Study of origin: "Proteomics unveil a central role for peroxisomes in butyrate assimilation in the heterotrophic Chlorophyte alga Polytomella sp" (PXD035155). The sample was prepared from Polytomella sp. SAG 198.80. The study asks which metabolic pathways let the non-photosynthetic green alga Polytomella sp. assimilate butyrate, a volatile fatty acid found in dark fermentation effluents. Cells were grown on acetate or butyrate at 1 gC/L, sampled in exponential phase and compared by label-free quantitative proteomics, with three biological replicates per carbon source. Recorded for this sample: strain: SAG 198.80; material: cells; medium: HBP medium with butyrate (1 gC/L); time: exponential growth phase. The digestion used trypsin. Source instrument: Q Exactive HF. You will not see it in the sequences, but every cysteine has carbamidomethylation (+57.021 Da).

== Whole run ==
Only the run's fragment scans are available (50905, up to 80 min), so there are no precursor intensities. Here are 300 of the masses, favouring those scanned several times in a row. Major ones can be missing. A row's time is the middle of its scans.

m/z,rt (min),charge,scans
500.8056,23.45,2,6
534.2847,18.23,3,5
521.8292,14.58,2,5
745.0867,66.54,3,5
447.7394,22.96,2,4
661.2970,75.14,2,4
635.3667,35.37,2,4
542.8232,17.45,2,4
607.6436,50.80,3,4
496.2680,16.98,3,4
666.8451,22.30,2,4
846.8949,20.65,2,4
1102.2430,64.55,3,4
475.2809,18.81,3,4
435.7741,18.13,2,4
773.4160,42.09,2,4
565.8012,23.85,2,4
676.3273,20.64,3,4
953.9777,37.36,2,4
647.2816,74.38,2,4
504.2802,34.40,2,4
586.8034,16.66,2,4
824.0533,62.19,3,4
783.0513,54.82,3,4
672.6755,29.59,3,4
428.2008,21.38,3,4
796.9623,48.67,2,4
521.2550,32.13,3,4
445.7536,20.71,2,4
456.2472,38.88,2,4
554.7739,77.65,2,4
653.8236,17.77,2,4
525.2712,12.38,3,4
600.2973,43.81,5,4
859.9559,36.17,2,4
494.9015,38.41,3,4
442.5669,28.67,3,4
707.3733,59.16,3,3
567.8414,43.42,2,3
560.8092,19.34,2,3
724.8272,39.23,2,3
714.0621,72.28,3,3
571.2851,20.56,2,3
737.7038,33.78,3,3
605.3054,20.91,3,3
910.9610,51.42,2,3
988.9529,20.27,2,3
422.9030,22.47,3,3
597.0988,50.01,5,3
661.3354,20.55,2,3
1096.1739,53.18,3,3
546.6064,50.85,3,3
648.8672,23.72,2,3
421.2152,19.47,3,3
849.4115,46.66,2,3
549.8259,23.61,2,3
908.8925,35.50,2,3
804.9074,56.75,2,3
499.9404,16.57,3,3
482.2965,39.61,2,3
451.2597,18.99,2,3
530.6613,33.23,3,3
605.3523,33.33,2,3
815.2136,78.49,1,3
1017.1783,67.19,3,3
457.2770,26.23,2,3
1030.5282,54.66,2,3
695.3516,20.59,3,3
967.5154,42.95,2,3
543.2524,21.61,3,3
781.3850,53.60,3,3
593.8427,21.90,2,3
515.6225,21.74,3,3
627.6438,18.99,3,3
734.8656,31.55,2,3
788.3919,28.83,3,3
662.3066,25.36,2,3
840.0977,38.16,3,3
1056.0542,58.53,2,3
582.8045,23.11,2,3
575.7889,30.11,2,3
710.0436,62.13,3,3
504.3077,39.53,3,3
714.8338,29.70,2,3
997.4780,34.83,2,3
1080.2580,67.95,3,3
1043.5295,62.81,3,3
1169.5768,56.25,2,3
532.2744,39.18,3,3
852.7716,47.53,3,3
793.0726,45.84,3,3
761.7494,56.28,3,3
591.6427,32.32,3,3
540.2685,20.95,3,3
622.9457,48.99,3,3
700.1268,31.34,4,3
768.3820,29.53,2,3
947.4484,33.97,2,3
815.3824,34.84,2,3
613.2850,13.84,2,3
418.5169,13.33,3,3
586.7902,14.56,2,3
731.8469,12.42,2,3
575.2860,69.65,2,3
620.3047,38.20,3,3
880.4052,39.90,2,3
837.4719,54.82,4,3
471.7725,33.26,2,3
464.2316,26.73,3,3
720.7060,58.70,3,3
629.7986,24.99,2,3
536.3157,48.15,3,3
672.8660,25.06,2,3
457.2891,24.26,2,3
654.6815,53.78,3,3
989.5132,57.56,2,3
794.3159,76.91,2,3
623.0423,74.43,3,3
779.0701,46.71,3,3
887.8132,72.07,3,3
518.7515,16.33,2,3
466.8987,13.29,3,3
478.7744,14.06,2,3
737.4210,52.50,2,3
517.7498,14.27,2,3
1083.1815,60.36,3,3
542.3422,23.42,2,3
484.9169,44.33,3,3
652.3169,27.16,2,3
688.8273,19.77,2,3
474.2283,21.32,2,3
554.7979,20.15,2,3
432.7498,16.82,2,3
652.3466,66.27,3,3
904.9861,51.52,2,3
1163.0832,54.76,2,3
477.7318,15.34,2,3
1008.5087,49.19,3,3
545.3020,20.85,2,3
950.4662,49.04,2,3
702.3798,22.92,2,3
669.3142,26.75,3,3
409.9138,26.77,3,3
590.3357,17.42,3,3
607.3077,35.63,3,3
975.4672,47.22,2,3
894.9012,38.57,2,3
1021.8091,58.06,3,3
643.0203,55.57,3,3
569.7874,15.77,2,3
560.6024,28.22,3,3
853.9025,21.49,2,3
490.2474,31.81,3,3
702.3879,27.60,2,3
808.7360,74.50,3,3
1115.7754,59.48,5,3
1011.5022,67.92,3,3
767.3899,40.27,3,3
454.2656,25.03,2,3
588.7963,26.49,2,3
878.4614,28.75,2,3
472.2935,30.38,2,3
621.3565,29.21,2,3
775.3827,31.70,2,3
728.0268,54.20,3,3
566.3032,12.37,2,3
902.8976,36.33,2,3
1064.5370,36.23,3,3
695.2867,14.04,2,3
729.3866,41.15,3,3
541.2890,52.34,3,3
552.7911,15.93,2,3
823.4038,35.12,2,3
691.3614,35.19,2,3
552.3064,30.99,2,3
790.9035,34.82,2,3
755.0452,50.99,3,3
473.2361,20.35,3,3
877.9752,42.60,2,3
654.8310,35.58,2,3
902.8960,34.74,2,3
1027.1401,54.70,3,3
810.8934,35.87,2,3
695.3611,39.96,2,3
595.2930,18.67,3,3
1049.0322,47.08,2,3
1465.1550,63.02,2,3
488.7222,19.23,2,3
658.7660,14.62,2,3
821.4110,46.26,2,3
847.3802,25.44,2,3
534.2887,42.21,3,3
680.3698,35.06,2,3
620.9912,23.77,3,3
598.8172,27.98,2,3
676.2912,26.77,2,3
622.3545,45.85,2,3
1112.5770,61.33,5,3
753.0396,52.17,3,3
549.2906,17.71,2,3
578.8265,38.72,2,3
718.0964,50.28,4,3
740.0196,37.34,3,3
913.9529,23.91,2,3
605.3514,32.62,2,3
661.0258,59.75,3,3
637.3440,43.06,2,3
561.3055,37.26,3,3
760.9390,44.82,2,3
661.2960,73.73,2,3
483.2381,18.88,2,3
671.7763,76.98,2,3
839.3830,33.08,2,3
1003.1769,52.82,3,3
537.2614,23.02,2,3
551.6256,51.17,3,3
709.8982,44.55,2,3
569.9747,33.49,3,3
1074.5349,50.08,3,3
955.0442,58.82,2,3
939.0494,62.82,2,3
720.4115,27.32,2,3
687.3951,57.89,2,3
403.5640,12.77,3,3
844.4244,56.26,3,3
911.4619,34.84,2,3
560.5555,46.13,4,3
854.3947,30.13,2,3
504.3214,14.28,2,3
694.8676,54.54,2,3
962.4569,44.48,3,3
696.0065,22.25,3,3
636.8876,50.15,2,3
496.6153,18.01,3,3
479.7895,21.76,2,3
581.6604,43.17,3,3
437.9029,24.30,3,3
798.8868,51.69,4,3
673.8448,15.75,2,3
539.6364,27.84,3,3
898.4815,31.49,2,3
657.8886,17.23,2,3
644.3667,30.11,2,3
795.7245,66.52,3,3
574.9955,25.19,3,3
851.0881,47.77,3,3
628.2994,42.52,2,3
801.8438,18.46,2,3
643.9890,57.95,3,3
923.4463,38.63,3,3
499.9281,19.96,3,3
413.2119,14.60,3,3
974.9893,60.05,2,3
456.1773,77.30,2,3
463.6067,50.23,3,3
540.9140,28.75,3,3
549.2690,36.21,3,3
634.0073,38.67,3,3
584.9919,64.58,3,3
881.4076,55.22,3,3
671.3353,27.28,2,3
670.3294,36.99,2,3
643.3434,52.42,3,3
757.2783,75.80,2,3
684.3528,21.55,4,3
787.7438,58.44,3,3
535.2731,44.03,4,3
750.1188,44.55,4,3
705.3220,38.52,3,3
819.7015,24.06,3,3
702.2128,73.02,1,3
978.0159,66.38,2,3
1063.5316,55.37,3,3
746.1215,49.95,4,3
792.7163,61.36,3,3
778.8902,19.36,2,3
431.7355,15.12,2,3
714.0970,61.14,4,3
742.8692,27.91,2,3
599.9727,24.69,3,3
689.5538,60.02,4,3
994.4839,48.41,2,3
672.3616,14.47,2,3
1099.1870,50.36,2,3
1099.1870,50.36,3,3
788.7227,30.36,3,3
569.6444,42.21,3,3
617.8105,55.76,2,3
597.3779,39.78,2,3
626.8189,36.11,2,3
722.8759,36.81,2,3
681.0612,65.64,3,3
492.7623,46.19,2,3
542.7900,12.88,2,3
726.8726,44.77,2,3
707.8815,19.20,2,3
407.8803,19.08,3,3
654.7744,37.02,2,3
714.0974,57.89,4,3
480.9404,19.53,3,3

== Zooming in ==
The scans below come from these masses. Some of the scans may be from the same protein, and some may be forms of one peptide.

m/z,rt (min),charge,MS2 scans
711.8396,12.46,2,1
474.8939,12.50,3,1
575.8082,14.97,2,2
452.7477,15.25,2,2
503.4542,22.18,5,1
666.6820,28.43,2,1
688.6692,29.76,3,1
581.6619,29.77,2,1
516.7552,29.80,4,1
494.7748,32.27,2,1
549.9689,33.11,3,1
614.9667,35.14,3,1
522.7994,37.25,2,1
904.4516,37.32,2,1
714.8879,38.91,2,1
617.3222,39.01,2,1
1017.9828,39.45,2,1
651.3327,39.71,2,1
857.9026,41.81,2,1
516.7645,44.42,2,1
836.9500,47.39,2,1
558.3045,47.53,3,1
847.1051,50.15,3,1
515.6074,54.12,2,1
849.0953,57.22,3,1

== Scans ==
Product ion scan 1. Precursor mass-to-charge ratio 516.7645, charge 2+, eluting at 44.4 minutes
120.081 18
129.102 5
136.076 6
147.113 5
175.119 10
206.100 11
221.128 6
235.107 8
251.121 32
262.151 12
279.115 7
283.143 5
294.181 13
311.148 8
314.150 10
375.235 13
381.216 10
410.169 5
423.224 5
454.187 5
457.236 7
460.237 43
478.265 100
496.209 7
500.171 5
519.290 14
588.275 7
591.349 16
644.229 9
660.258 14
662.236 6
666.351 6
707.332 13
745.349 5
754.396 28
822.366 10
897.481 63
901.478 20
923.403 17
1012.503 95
Candidate: MFYLPSFK
Certainty: 99%
Peak identities: y1 147.113; y2 294.181; y3 381.216; y4 478.265; y5 591.349; y7 901.478; b2 279.115; y1-H2O 129.102; a2 251.121; Imm-F 120.081; Imm-Y 136.076

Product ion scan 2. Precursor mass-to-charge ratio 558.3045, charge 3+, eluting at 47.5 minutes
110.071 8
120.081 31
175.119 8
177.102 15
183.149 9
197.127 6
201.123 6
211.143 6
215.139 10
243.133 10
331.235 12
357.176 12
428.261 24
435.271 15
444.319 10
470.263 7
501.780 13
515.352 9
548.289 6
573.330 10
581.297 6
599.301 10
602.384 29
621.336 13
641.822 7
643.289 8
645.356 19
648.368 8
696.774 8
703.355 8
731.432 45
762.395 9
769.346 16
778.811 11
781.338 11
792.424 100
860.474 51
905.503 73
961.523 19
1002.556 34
Candidate: ELLENLTEESALALK
Certainty: 99%
Peak identities: y3 331.235; y4 444.319; y5 515.352; y6 602.384; y7 731.432; y8 860.474; y9 961.523; b2 243.133; b5 599.301; b5-H2O 581.297; a2 215.139; internal LEN 357.176; internal LLEN 470.263

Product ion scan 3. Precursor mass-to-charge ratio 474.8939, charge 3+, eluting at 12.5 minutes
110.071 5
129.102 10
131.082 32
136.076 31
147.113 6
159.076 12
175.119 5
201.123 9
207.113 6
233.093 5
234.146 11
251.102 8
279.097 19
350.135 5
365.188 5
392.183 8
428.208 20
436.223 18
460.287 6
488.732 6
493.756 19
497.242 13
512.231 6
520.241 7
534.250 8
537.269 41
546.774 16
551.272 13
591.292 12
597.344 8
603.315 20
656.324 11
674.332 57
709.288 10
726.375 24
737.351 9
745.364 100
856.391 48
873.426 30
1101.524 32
Candidate: SAYDLQAHTAMSK
Certainty: 99%
Peak identities: y1 147.113; y2 234.146; y3 365.188; y4 436.223; y5 537.269; y6 674.332; y7 745.364; y8 873.426; y9 2+ 493.756; y10 1101.524; y10 2+ 551.272; b2 159.076; y1-H2O 129.102; y5-NH3 520.241; y6-H2O 656.324; y8-NH3 856.391; y8-H2O 2+ 428.208; a2 131.082; internal YD-CO 251.102; internal YD 279.097; internal AYD 350.135; internal YDL 392.183; Imm-H 110.071; Imm-Y 136.076

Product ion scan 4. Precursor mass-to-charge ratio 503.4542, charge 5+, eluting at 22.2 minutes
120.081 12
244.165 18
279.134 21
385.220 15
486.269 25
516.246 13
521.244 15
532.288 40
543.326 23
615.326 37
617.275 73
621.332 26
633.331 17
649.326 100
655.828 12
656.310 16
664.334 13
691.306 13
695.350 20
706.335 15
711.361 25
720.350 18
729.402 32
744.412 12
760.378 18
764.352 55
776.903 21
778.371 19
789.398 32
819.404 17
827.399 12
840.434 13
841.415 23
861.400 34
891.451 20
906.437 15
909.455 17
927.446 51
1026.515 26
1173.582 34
Candidate: VREFTQAEIEHFVSEDKSHPK
Certainty: 99%
Peak identities: y2 244.165; y7 840.434; y8 927.446; y9 1026.515; y10 1173.582; y11 2+ 655.828; y12 2+ 720.350; y13 2+ 776.903; y14 2+ 841.415; b3 385.220; b4 532.288; b5 633.331; y8-H2O 909.455; b2-NH3 2+ 120.081; b5-H2O 615.326

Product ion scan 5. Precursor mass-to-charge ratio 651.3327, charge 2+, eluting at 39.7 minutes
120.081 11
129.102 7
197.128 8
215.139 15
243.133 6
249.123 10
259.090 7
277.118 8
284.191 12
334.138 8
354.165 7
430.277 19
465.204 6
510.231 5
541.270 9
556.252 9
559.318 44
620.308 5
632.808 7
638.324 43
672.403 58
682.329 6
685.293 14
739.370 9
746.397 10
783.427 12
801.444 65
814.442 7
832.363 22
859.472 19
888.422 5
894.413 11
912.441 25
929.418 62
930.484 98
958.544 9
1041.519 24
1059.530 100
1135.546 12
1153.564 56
Candidate: ELEEEIEALAR
Certainty: 99%
Peak identities: y4 430.277; y5 559.318; y6 672.403; y7 801.444; y8 930.484; y9 1059.530; b2 243.133; y7-H2O 783.427; y9-H2O 1041.519; b3-H2O 354.165; a2 215.139; internal EE 259.090
Likely also present: GVHGAM[+15.9949]LTEIPFEYMSR/3 at m/z 651.98, with y4 556.252; b7 682.329; y5 685.293; y6 832.363; y7 929.418

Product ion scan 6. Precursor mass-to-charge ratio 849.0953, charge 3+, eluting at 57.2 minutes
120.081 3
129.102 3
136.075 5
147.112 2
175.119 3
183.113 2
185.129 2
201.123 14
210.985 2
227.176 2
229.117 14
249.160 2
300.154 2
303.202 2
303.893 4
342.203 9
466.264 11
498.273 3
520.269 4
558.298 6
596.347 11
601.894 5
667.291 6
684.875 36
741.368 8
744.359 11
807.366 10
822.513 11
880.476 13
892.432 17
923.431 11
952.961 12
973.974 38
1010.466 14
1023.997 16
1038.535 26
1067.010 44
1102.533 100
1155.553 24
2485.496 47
Candidate: DLLASVGELKQEAMGTALTEYGVK, carrying a sodium ion in place of a proton (+21.982 Da) at an undetermined site
Certainty: 40%
Other possibilities: something unlisted 60%
Peak identities: y1 147.112; y3 303.202; y4 466.264; y8 880.476; y10 1038.535; y18 2+ 973.974; y20 2+ 1067.010; y21 2+ 1102.533; b2 229.117; b3 342.203; y1-H2O 129.102; a2 201.123; internal LA 185.129; internal LL 227.176; Imm-Y 136.075

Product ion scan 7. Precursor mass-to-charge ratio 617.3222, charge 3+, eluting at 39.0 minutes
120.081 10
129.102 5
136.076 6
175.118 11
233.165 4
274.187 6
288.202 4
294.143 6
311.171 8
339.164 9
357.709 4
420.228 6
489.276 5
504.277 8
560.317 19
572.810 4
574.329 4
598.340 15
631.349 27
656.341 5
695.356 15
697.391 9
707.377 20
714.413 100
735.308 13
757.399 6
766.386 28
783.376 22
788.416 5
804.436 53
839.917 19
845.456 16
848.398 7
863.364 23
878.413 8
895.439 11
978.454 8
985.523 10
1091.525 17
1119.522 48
Candidate: none found

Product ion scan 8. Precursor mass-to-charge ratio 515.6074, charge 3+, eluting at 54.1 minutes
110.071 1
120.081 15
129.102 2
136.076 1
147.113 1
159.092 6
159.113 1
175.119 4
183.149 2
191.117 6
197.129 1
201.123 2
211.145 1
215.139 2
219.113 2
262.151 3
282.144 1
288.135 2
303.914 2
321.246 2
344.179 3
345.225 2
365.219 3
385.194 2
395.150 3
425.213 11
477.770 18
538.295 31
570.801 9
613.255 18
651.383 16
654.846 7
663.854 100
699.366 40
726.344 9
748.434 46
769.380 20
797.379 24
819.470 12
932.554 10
Candidate: FASVADLAPLLYSR + a sodium ion in place of a proton (+21.982 Da) (site open)
Certainty: 90%
Peak identities: y1 175.119; y2 262.151; y3 425.213; y4 538.295; y5 651.383; y6 748.434; y7 819.470; y8 932.554; y10 2+ 570.801; y12 2+ 663.854; y13 2+ 699.366; b2 219.113; b6 613.255; b7 726.344; b8 797.379; y12-H2O 2+ 654.846; b3-H2O 288.135; a2 191.117; a8 769.380; internal PL-CO 183.149; internal PL 211.145; internal SVAD[+21.9819] 395.150; Imm-F 120.081; Imm-Y 136.076

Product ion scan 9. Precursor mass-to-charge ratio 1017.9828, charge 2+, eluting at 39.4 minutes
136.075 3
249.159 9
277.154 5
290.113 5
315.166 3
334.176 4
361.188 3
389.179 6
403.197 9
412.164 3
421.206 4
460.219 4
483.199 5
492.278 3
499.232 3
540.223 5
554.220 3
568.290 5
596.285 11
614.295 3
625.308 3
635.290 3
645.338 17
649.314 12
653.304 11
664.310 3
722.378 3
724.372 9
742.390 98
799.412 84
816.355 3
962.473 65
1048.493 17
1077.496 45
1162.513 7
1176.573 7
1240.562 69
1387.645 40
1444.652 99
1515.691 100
Candidate: IYGSVAGFYDYGPPGCAIK
Certainty: 99%
Peak identities: y6 645.338; y7 742.390; y8 799.412; y9 962.473; y10 1077.496; y11 1240.562; y12 1387.645; y13 1444.652; y14 1515.691; b2 277.154; b3 334.176; b4 421.206; b4-H2O 403.197; a2 249.159; internal GSVA 315.166; internal PPGC 412.164; internal PPGCA 483.199; internal PGCAI 499.232; internal PPGCAI 596.285; Imm-Y 136.075

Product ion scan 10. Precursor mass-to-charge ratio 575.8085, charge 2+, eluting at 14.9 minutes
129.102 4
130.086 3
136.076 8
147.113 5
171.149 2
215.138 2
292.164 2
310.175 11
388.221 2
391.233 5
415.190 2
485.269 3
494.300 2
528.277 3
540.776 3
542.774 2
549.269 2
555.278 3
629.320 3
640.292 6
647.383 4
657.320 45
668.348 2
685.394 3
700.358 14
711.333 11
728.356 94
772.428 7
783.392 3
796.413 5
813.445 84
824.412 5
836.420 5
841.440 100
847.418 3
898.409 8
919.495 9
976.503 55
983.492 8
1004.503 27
Candidate: REEIEALYK
Certainty: 99%
Peak identities: y1 147.113; y2 310.175; y4 494.300; b3 415.190; b4 528.277; b5 657.320; b6 728.356; b7 841.440; b8 1004.503; y1-H2O 129.102; y1-NH3 130.086; y2-H2O 292.164; y8-H2O 976.503; b5-NH3 640.292; b6-NH3 711.333; b7-NH3 824.412; a5 629.320; a6 700.358; a7 813.445; Imm-Y 136.076

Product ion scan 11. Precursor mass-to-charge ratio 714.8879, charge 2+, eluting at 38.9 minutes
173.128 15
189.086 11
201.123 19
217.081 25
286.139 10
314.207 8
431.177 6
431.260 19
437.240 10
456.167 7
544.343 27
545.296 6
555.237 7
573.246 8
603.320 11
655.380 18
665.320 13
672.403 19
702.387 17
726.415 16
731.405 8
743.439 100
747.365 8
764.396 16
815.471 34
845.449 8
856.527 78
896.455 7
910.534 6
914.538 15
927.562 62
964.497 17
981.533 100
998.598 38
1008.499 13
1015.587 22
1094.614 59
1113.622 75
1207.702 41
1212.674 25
Candidate: SEVDAAIAQLNGLK
Certainty: 99%
Peak identities: y4 431.260; y5 544.343; y6 672.403; y7 743.439; y8 856.527; y9 927.562; y10 998.598; y11 1113.622; b2 217.081; b4 431.177; b6 573.246; y6-NH3 655.380; y7-NH3 726.415; y9-NH3 910.534; b6-H2O 555.237; a2 189.086; internal VDA 286.139

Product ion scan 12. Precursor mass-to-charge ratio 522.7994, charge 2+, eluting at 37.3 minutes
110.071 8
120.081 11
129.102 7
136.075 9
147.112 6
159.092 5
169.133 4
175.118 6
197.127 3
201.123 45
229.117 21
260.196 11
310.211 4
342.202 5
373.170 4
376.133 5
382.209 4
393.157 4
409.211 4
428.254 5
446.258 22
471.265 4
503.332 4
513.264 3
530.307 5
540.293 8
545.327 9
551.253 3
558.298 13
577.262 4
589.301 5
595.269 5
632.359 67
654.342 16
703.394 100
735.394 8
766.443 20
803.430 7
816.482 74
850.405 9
Candidate: DLLASVGELK
Certainty: 99%
Peak identities: y1 147.112; y2 260.196; y4 446.258; y5 545.327; y6 632.359; y7 703.394; y8 816.482; b2 229.117; b3 342.202; y1-H2O 129.102; y4-H2O 428.254; a2 201.123; internal SVGE 373.170

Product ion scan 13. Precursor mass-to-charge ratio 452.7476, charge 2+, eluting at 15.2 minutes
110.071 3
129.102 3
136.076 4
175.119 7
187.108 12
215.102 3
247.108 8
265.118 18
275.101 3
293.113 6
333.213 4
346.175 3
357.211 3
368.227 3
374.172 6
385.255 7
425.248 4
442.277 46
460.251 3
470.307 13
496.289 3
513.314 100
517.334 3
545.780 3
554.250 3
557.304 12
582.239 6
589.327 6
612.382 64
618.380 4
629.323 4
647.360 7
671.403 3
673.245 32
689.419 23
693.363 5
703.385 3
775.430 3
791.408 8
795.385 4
Candidate: EYVAGPLR
Certainty: 99%
Peak identities: y1 175.119; y3 385.255; y4 442.277; y5 513.314; y6 612.382; b2 293.113; y3-NH3 368.227; y4-NH3 425.248; y5-NH3 496.289; b2-H2O 275.101; b3-H2O 374.172; a2 265.118; Imm-Y 136.076

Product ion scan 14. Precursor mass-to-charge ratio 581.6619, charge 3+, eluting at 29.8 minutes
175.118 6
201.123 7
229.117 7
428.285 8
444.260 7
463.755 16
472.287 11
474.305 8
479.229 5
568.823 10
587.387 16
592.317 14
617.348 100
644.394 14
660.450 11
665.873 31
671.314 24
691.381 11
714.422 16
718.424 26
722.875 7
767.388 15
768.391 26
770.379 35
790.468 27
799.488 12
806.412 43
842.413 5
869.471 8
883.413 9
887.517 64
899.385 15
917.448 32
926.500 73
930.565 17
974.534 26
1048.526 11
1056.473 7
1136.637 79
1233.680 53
Candidate: LDIAPPPLPDNKPLSR
Certainty: 99%
Peak identities: y1 175.118; y4 472.287; y6 714.422; y8 926.500; y8 2+ 463.755; y10 1136.637; y10 2+ 568.823; y11 1233.680; y11 2+ 617.348; y12 2+ 665.873; b2 229.117; a2 201.123

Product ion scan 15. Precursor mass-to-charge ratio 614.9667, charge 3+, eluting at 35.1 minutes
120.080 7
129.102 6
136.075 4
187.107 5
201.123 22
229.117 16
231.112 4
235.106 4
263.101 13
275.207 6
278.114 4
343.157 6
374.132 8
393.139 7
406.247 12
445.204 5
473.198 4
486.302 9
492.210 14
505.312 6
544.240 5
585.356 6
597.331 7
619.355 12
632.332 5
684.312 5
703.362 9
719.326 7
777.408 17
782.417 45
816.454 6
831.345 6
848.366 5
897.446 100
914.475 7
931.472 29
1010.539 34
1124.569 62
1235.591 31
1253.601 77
Candidate: VEFDVENIDYNVMKK
Certainty: 99%
Peak identities: y2 275.207; y3 406.247; y4 505.312; y5 619.355; y6 782.417; y7 897.446; y8 1010.539; y9 1124.569; y10 1253.601; b2 229.117; b6 719.326; y1-H2O 129.102; y10-H2O 1235.591; b4-H2O 473.198; a2 201.123; internal FD-CO 235.106; internal FD 263.101; internal YN 278.114; internal VEN 343.157; internal DYN 393.139; internal DYNV 492.210; Imm-F 120.080; Imm-Y 136.075

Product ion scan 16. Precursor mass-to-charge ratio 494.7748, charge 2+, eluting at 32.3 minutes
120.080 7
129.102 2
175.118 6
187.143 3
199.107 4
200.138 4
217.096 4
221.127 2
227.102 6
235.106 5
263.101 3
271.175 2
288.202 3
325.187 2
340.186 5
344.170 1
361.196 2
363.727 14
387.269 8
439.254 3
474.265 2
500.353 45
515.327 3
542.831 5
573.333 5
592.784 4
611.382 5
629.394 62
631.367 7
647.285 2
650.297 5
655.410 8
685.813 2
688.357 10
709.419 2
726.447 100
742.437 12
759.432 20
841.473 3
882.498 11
Candidate: FDPELVIR
Certainty: 99%
Peak identities: y1 175.118; y2 288.202; y3 387.269; y4 500.353; y5 629.394; y6 726.447; y6 2+ 363.727; y7 841.473; b2 263.101; y2-NH3 271.175; y5-H2O 611.382; y6-NH3 709.419; a2 235.106; internal PE-CO 199.107; internal PE 227.102; internal PEL 340.186; internal PELV 439.254; Imm-F 120.080

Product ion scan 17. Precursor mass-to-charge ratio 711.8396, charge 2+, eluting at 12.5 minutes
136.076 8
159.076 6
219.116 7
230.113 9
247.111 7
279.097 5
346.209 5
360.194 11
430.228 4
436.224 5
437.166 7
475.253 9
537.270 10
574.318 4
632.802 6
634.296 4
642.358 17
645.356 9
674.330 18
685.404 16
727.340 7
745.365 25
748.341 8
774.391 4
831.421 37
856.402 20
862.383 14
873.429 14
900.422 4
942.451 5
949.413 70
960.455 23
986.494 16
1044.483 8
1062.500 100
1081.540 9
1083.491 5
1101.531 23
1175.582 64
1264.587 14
Same neutral mass as scan 3, at another charge and at about the same time. Shared peaks include scan 3's b2, y4, y5, y6, y7, y8 and y10.
Candidate: SAYDLQAHTAMSK
Certainty: 99%
Peak identities: y4 436.224; y5 537.270; y6 674.330; y7 745.365; y8 873.429; y10 1101.531; y11 1264.587; y11 2+ 632.802; b2 159.076; b4 437.166; y8-NH3 856.402; Imm-Y 136.076

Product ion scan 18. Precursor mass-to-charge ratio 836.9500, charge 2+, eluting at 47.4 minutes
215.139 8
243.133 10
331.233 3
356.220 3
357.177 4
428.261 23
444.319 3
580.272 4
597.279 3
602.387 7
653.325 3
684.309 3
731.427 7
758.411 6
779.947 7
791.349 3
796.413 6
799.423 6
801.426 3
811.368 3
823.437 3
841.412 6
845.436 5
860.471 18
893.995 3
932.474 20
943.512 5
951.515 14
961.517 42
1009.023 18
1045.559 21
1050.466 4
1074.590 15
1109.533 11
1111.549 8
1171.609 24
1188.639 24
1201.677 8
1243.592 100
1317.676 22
The same neutral mass as scan 2, in a different charge state and at about the same time. Shared peaks include scan 2's b2, y3, y4, y6, y7, y8 and y9.
Candidate: ELLENLTEESALALK
Certainty: 99%
Peak identities: y3 331.233; y4 444.319; y6 602.387; y7 731.427; y8 860.471; y9 961.517; y10 1074.590; y11 1188.639; y12 1317.676; b2 243.133; b3 356.220; y9-H2O 943.512; y11-NH3 1171.609; b7-NH3 796.413; a2 215.139; internal LEN 357.177

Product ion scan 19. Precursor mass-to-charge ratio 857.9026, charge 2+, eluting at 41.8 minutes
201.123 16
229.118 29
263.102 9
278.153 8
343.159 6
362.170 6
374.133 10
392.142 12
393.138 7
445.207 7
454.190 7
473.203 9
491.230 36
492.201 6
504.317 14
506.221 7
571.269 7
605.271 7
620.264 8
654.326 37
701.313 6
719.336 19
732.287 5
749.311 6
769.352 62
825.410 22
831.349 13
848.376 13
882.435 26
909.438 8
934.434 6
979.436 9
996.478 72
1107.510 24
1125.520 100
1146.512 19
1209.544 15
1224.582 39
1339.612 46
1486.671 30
Relative to scan 15, this peptide measures about 128.09 Da lighter. The peaks in common include scan 15's b2. Shifted by that mass: scan 15's y3 to 278.153 (y2 here), y6 to 654.326 (y5 here), y7 to 769.352 (y6 here), y8 to 882.435 (y7 here), y9 to 996.478 (y8 here).
Candidate: VEFDVENIDYNVMK
Certainty: 99%
Peak identities: y2 278.153; y5 654.326; y6 769.352; y7 882.435; y8 996.478; y9 1125.520; y10 1224.582; y11 1339.612; y12 1486.671; b2 229.118; y9-H2O 1107.510; b4-H2O 473.203; b6-H2O 701.313; a2 201.123; internal FD 263.102; internal VEN 343.159; internal FDV 362.170; internal EFD-H2O 374.133; internal EFD 392.142; internal DYN 393.138; internal NIDY 506.221

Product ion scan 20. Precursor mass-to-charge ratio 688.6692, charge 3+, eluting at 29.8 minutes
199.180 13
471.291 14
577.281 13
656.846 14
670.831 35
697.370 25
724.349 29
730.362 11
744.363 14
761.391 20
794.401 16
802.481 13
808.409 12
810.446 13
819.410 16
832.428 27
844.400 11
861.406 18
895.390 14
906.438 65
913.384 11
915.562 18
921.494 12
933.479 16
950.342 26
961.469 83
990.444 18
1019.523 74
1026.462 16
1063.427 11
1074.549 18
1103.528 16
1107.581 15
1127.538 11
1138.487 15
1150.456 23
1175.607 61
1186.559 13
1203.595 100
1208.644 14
Candidate: VREFTQAEIEHFVSEDK
Certainty: 90%
Peak identities: y5 577.281; y6 724.349; y7 861.406; y8 990.444; y9 1103.528; b6 761.391; b7 832.428; b8 961.469; b9 1074.549; b10 1203.595; b11 2+ 670.831; b12 2+ 744.363; b10-NH3 1186.559; a8 933.479; a10 1175.607

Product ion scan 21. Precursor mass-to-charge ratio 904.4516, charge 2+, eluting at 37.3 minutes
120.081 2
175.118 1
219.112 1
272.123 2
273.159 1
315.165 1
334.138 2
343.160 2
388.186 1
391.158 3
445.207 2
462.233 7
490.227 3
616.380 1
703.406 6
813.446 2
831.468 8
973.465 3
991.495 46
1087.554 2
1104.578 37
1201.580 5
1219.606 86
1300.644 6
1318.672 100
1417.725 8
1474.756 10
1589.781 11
Candidate: FADGVVDICQSNTILR
Certainty: 99%
Peak identities: y1 175.118; y5 616.380; y6 703.406; y7 831.468; y8 991.495; y9 1104.578; y10 1219.606; y11 1318.672; y13 1474.756; y14 1589.781; b2 219.112; b3 334.138; b4 391.158; b5 490.227; y7-H2O 813.446; y9-NH3 1087.554; a5 462.233; internal DGV 272.123; internal ADGV 343.160; Imm-F 120.081

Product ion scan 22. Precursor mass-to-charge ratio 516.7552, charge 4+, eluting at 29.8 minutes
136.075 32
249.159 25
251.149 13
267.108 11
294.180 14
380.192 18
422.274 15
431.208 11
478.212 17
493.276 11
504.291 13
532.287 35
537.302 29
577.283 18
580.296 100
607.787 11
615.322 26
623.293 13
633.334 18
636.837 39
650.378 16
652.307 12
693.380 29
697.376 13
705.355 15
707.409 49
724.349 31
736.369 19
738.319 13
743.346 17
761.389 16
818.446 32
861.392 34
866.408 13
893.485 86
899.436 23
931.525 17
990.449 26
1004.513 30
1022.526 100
Same neutral mass as scan 20, in a different charge state and at about the same time. The peaks in common include scan 20's b6, y5, y6 and y8.
Candidate: VREFTQAEIEHFVSEDK
Certainty: 99%
Peak identities: y4 478.212; y5 577.283; y6 724.349; y7 2+ 431.208; y8 990.449; y11 2+ 652.307; b4 532.287; b5 633.334; b6 761.389; y10-H2O 2+ 607.787; b5-H2O 615.322; a4 504.291; internal IEH 380.192
Likely also present: YLIHEWGIDKFK/3 at m/z 516.94, with y2 294.180; y3 422.274; y4 537.302; y6 707.409; y7 893.485; b7 899.436; y8 1022.526

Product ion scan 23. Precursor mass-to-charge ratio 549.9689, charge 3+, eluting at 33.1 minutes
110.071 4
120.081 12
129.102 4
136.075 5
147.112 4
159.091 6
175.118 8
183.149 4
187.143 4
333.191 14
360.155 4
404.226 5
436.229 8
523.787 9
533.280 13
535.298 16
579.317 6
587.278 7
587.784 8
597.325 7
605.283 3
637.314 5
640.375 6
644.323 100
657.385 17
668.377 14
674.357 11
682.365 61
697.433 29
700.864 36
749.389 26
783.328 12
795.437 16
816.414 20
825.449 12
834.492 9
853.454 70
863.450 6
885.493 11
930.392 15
Candidate: LRPETAQGIFVNFR
Certainty: 99%
Peak identities: y1 175.118; y3 436.229; y4 535.298; y5 682.365; y6 795.437; b5 597.325; b6 668.377; b8 853.454; b5-H2O 579.317; a6 640.375; a8 825.449; Imm-F 120.081

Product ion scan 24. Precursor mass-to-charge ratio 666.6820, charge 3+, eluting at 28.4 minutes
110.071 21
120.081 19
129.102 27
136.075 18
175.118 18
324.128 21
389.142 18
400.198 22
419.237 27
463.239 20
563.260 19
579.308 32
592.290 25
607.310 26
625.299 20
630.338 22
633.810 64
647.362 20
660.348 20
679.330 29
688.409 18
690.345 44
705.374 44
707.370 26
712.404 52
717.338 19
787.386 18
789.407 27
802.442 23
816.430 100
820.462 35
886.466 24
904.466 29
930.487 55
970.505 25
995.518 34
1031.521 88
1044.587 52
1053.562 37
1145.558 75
Candidate: ADHLLEHHLEALLDDKK with an M+1 precursor
Certainty: 50%
Other possibilities: something unlisted 50%
Peak identities: y9 1044.587; b3 324.128; b6 679.330; b11 2+ 633.810; b12 2+ 690.345; y1-H2O 129.102; precursor-H2O 3+ 660.348; Imm-H 110.071

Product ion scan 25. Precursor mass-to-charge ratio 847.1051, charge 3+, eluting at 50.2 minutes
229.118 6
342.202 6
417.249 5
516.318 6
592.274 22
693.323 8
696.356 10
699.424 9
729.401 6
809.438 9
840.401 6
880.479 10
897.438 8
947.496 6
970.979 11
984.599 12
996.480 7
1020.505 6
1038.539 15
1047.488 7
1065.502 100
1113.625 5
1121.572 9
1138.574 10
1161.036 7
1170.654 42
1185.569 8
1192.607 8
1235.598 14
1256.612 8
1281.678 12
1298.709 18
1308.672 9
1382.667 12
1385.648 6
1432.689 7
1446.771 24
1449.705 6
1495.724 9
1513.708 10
Candidate: DLLASVGELKQEAM[+15.9949]GTALTEYGVK
Certainty: 99%
Peak identities: y6 696.356; y7 809.438; y8 880.479; y10 1038.539; y11 1185.569; y12 1256.612; y13 1385.648; y13 2+ 693.323; y14 1513.708; y18 2+ 970.979; y19 2+ 1020.505; b2 229.118; b3 342.202; y11-CH4SO 1121.572; y12-CH4SO 1192.607; y14-CH4SO 1449.705; y14-H2O 1495.724; b22-H2O 2+ 1138.574

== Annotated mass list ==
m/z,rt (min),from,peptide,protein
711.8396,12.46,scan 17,SAYDLQAHTAMSK,glycine--tRNA ligase (A0A7S0YAM2)
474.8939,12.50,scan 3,SAYDLQAHTAMSK,glycine--tRNA ligase (A0A7S0YAM2)
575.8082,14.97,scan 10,REEIEALYK,3-oxoacyl-[acyl-carrier-protein] reductase (A6XGT9)
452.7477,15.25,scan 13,EYVAGPLR,glutathione transferase (A0A7S0V6R1)
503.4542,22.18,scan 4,VREFTQAEIEHFVSEDKSHPK,glycine--tRNA ligase (A0A7S0YAM2)
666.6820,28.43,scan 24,ADHLLEHHLEALLDDKK with an M+1 precursor (uncertain),"glycine--tRNA ligase (A0A7S0YAM2), if the peptide is right"
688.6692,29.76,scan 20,VREFTQAEIEHFVSEDK,glycine--tRNA ligase (A0A7S0YAM2)
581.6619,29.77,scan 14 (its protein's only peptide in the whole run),LDIAPPPLPDNKPLSR,Ribosomal protein L10e/L16 domain-containing protein (A0A7S0URT7) (rests on one peptide)
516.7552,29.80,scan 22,VREFTQAEIEHFVSEDK,glycine--tRNA ligase (A0A7S0YAM2)
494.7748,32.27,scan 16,FDPELVIR,5'-nucleotidase (A0A7S0YRY2)
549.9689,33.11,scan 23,LRPETAQGIFVNFR,glycine--tRNA ligase (A0A7S0YAM2)
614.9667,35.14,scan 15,VEFDVENIDYNVMKK,glutathione transferase (A0A7S0V6R1)
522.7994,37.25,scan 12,DLLASVGELK,glycine--tRNA ligase (A0A7S0YAM2)
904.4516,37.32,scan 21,FADGVVDICQSNTILR,glutathione transferase (A0A7S0V6R1)
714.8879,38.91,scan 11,SEVDAAIAQLNGLK,glycine--tRNA ligase (A0A7S0YAM2)
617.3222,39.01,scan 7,unknown,-
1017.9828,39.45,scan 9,IYGSVAGFYDYGPPGCAIK,glycine--tRNA ligase (A0A7S0YAM2)
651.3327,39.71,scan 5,ELEEEIEALAR,5'-nucleotidase (A0A7S0YRY2)
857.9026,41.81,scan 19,VEFDVENIDYNVMK,glutathione transferase (A0A7S0V6R1)
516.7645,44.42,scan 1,MFYLPSFK,glycine--tRNA ligase (A0A7S0YAM2)
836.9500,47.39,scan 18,ELLENLTEESALALK,glycine--tRNA ligase (A0A7S0YAM2)
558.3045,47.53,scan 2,ELLENLTEESALALK,glycine--tRNA ligase (A0A7S0YAM2)
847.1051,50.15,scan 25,DLLASVGELKQEAM[+15.9949]GTALTEYGVK,glycine--tRNA ligase (A0A7S0YAM2)
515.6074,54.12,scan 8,"FASVADLAPLLYSR and a sodium ion in place of a proton (+21.982 Da), position not fixed by the fragments",glycine--tRNA ligase (A0A7S0YAM2)
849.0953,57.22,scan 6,DLLASVGELKQEAMGTALTEYGVK + a sodium ion in place of a proton (+21.982 Da) (site open) (only a guess),"glycine--tRNA ligase (A0A7S0YAM2), if the peptide is right"

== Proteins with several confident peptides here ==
- Scans 1, 2, 3, 4, 8, 9, 11, 12, 17, 18, 20, 22, 23 and 25: 11 peptides of glycine--tRNA ligase (PPAR00522_LOCUS5943, A0A7S0YAM2, Polytomella parva). These scans cover residues 38-51, 88-114, 199-222, 254-267, 301-335, 423-435 and 475-489 of its 505 residues. Scans 6 and 24 may belong here too.
- Scans 5 and 16: 2 peptides of 5'-nucleotidase (PPAR00522_LOCUS22705, A0A7S0YRY2, Polytomella parva). These scans cover residues 246-253 and 514-524 of its 714 residues.
- Scans 13, 15, 19 and 21: 4 peptides of glutathione transferase (PPAR00522_LOCUS13798, A0A7S0V6R1, Polytomella parva). These scans cover residues 27-41, 54-69 and 200-207 of its 217 residues.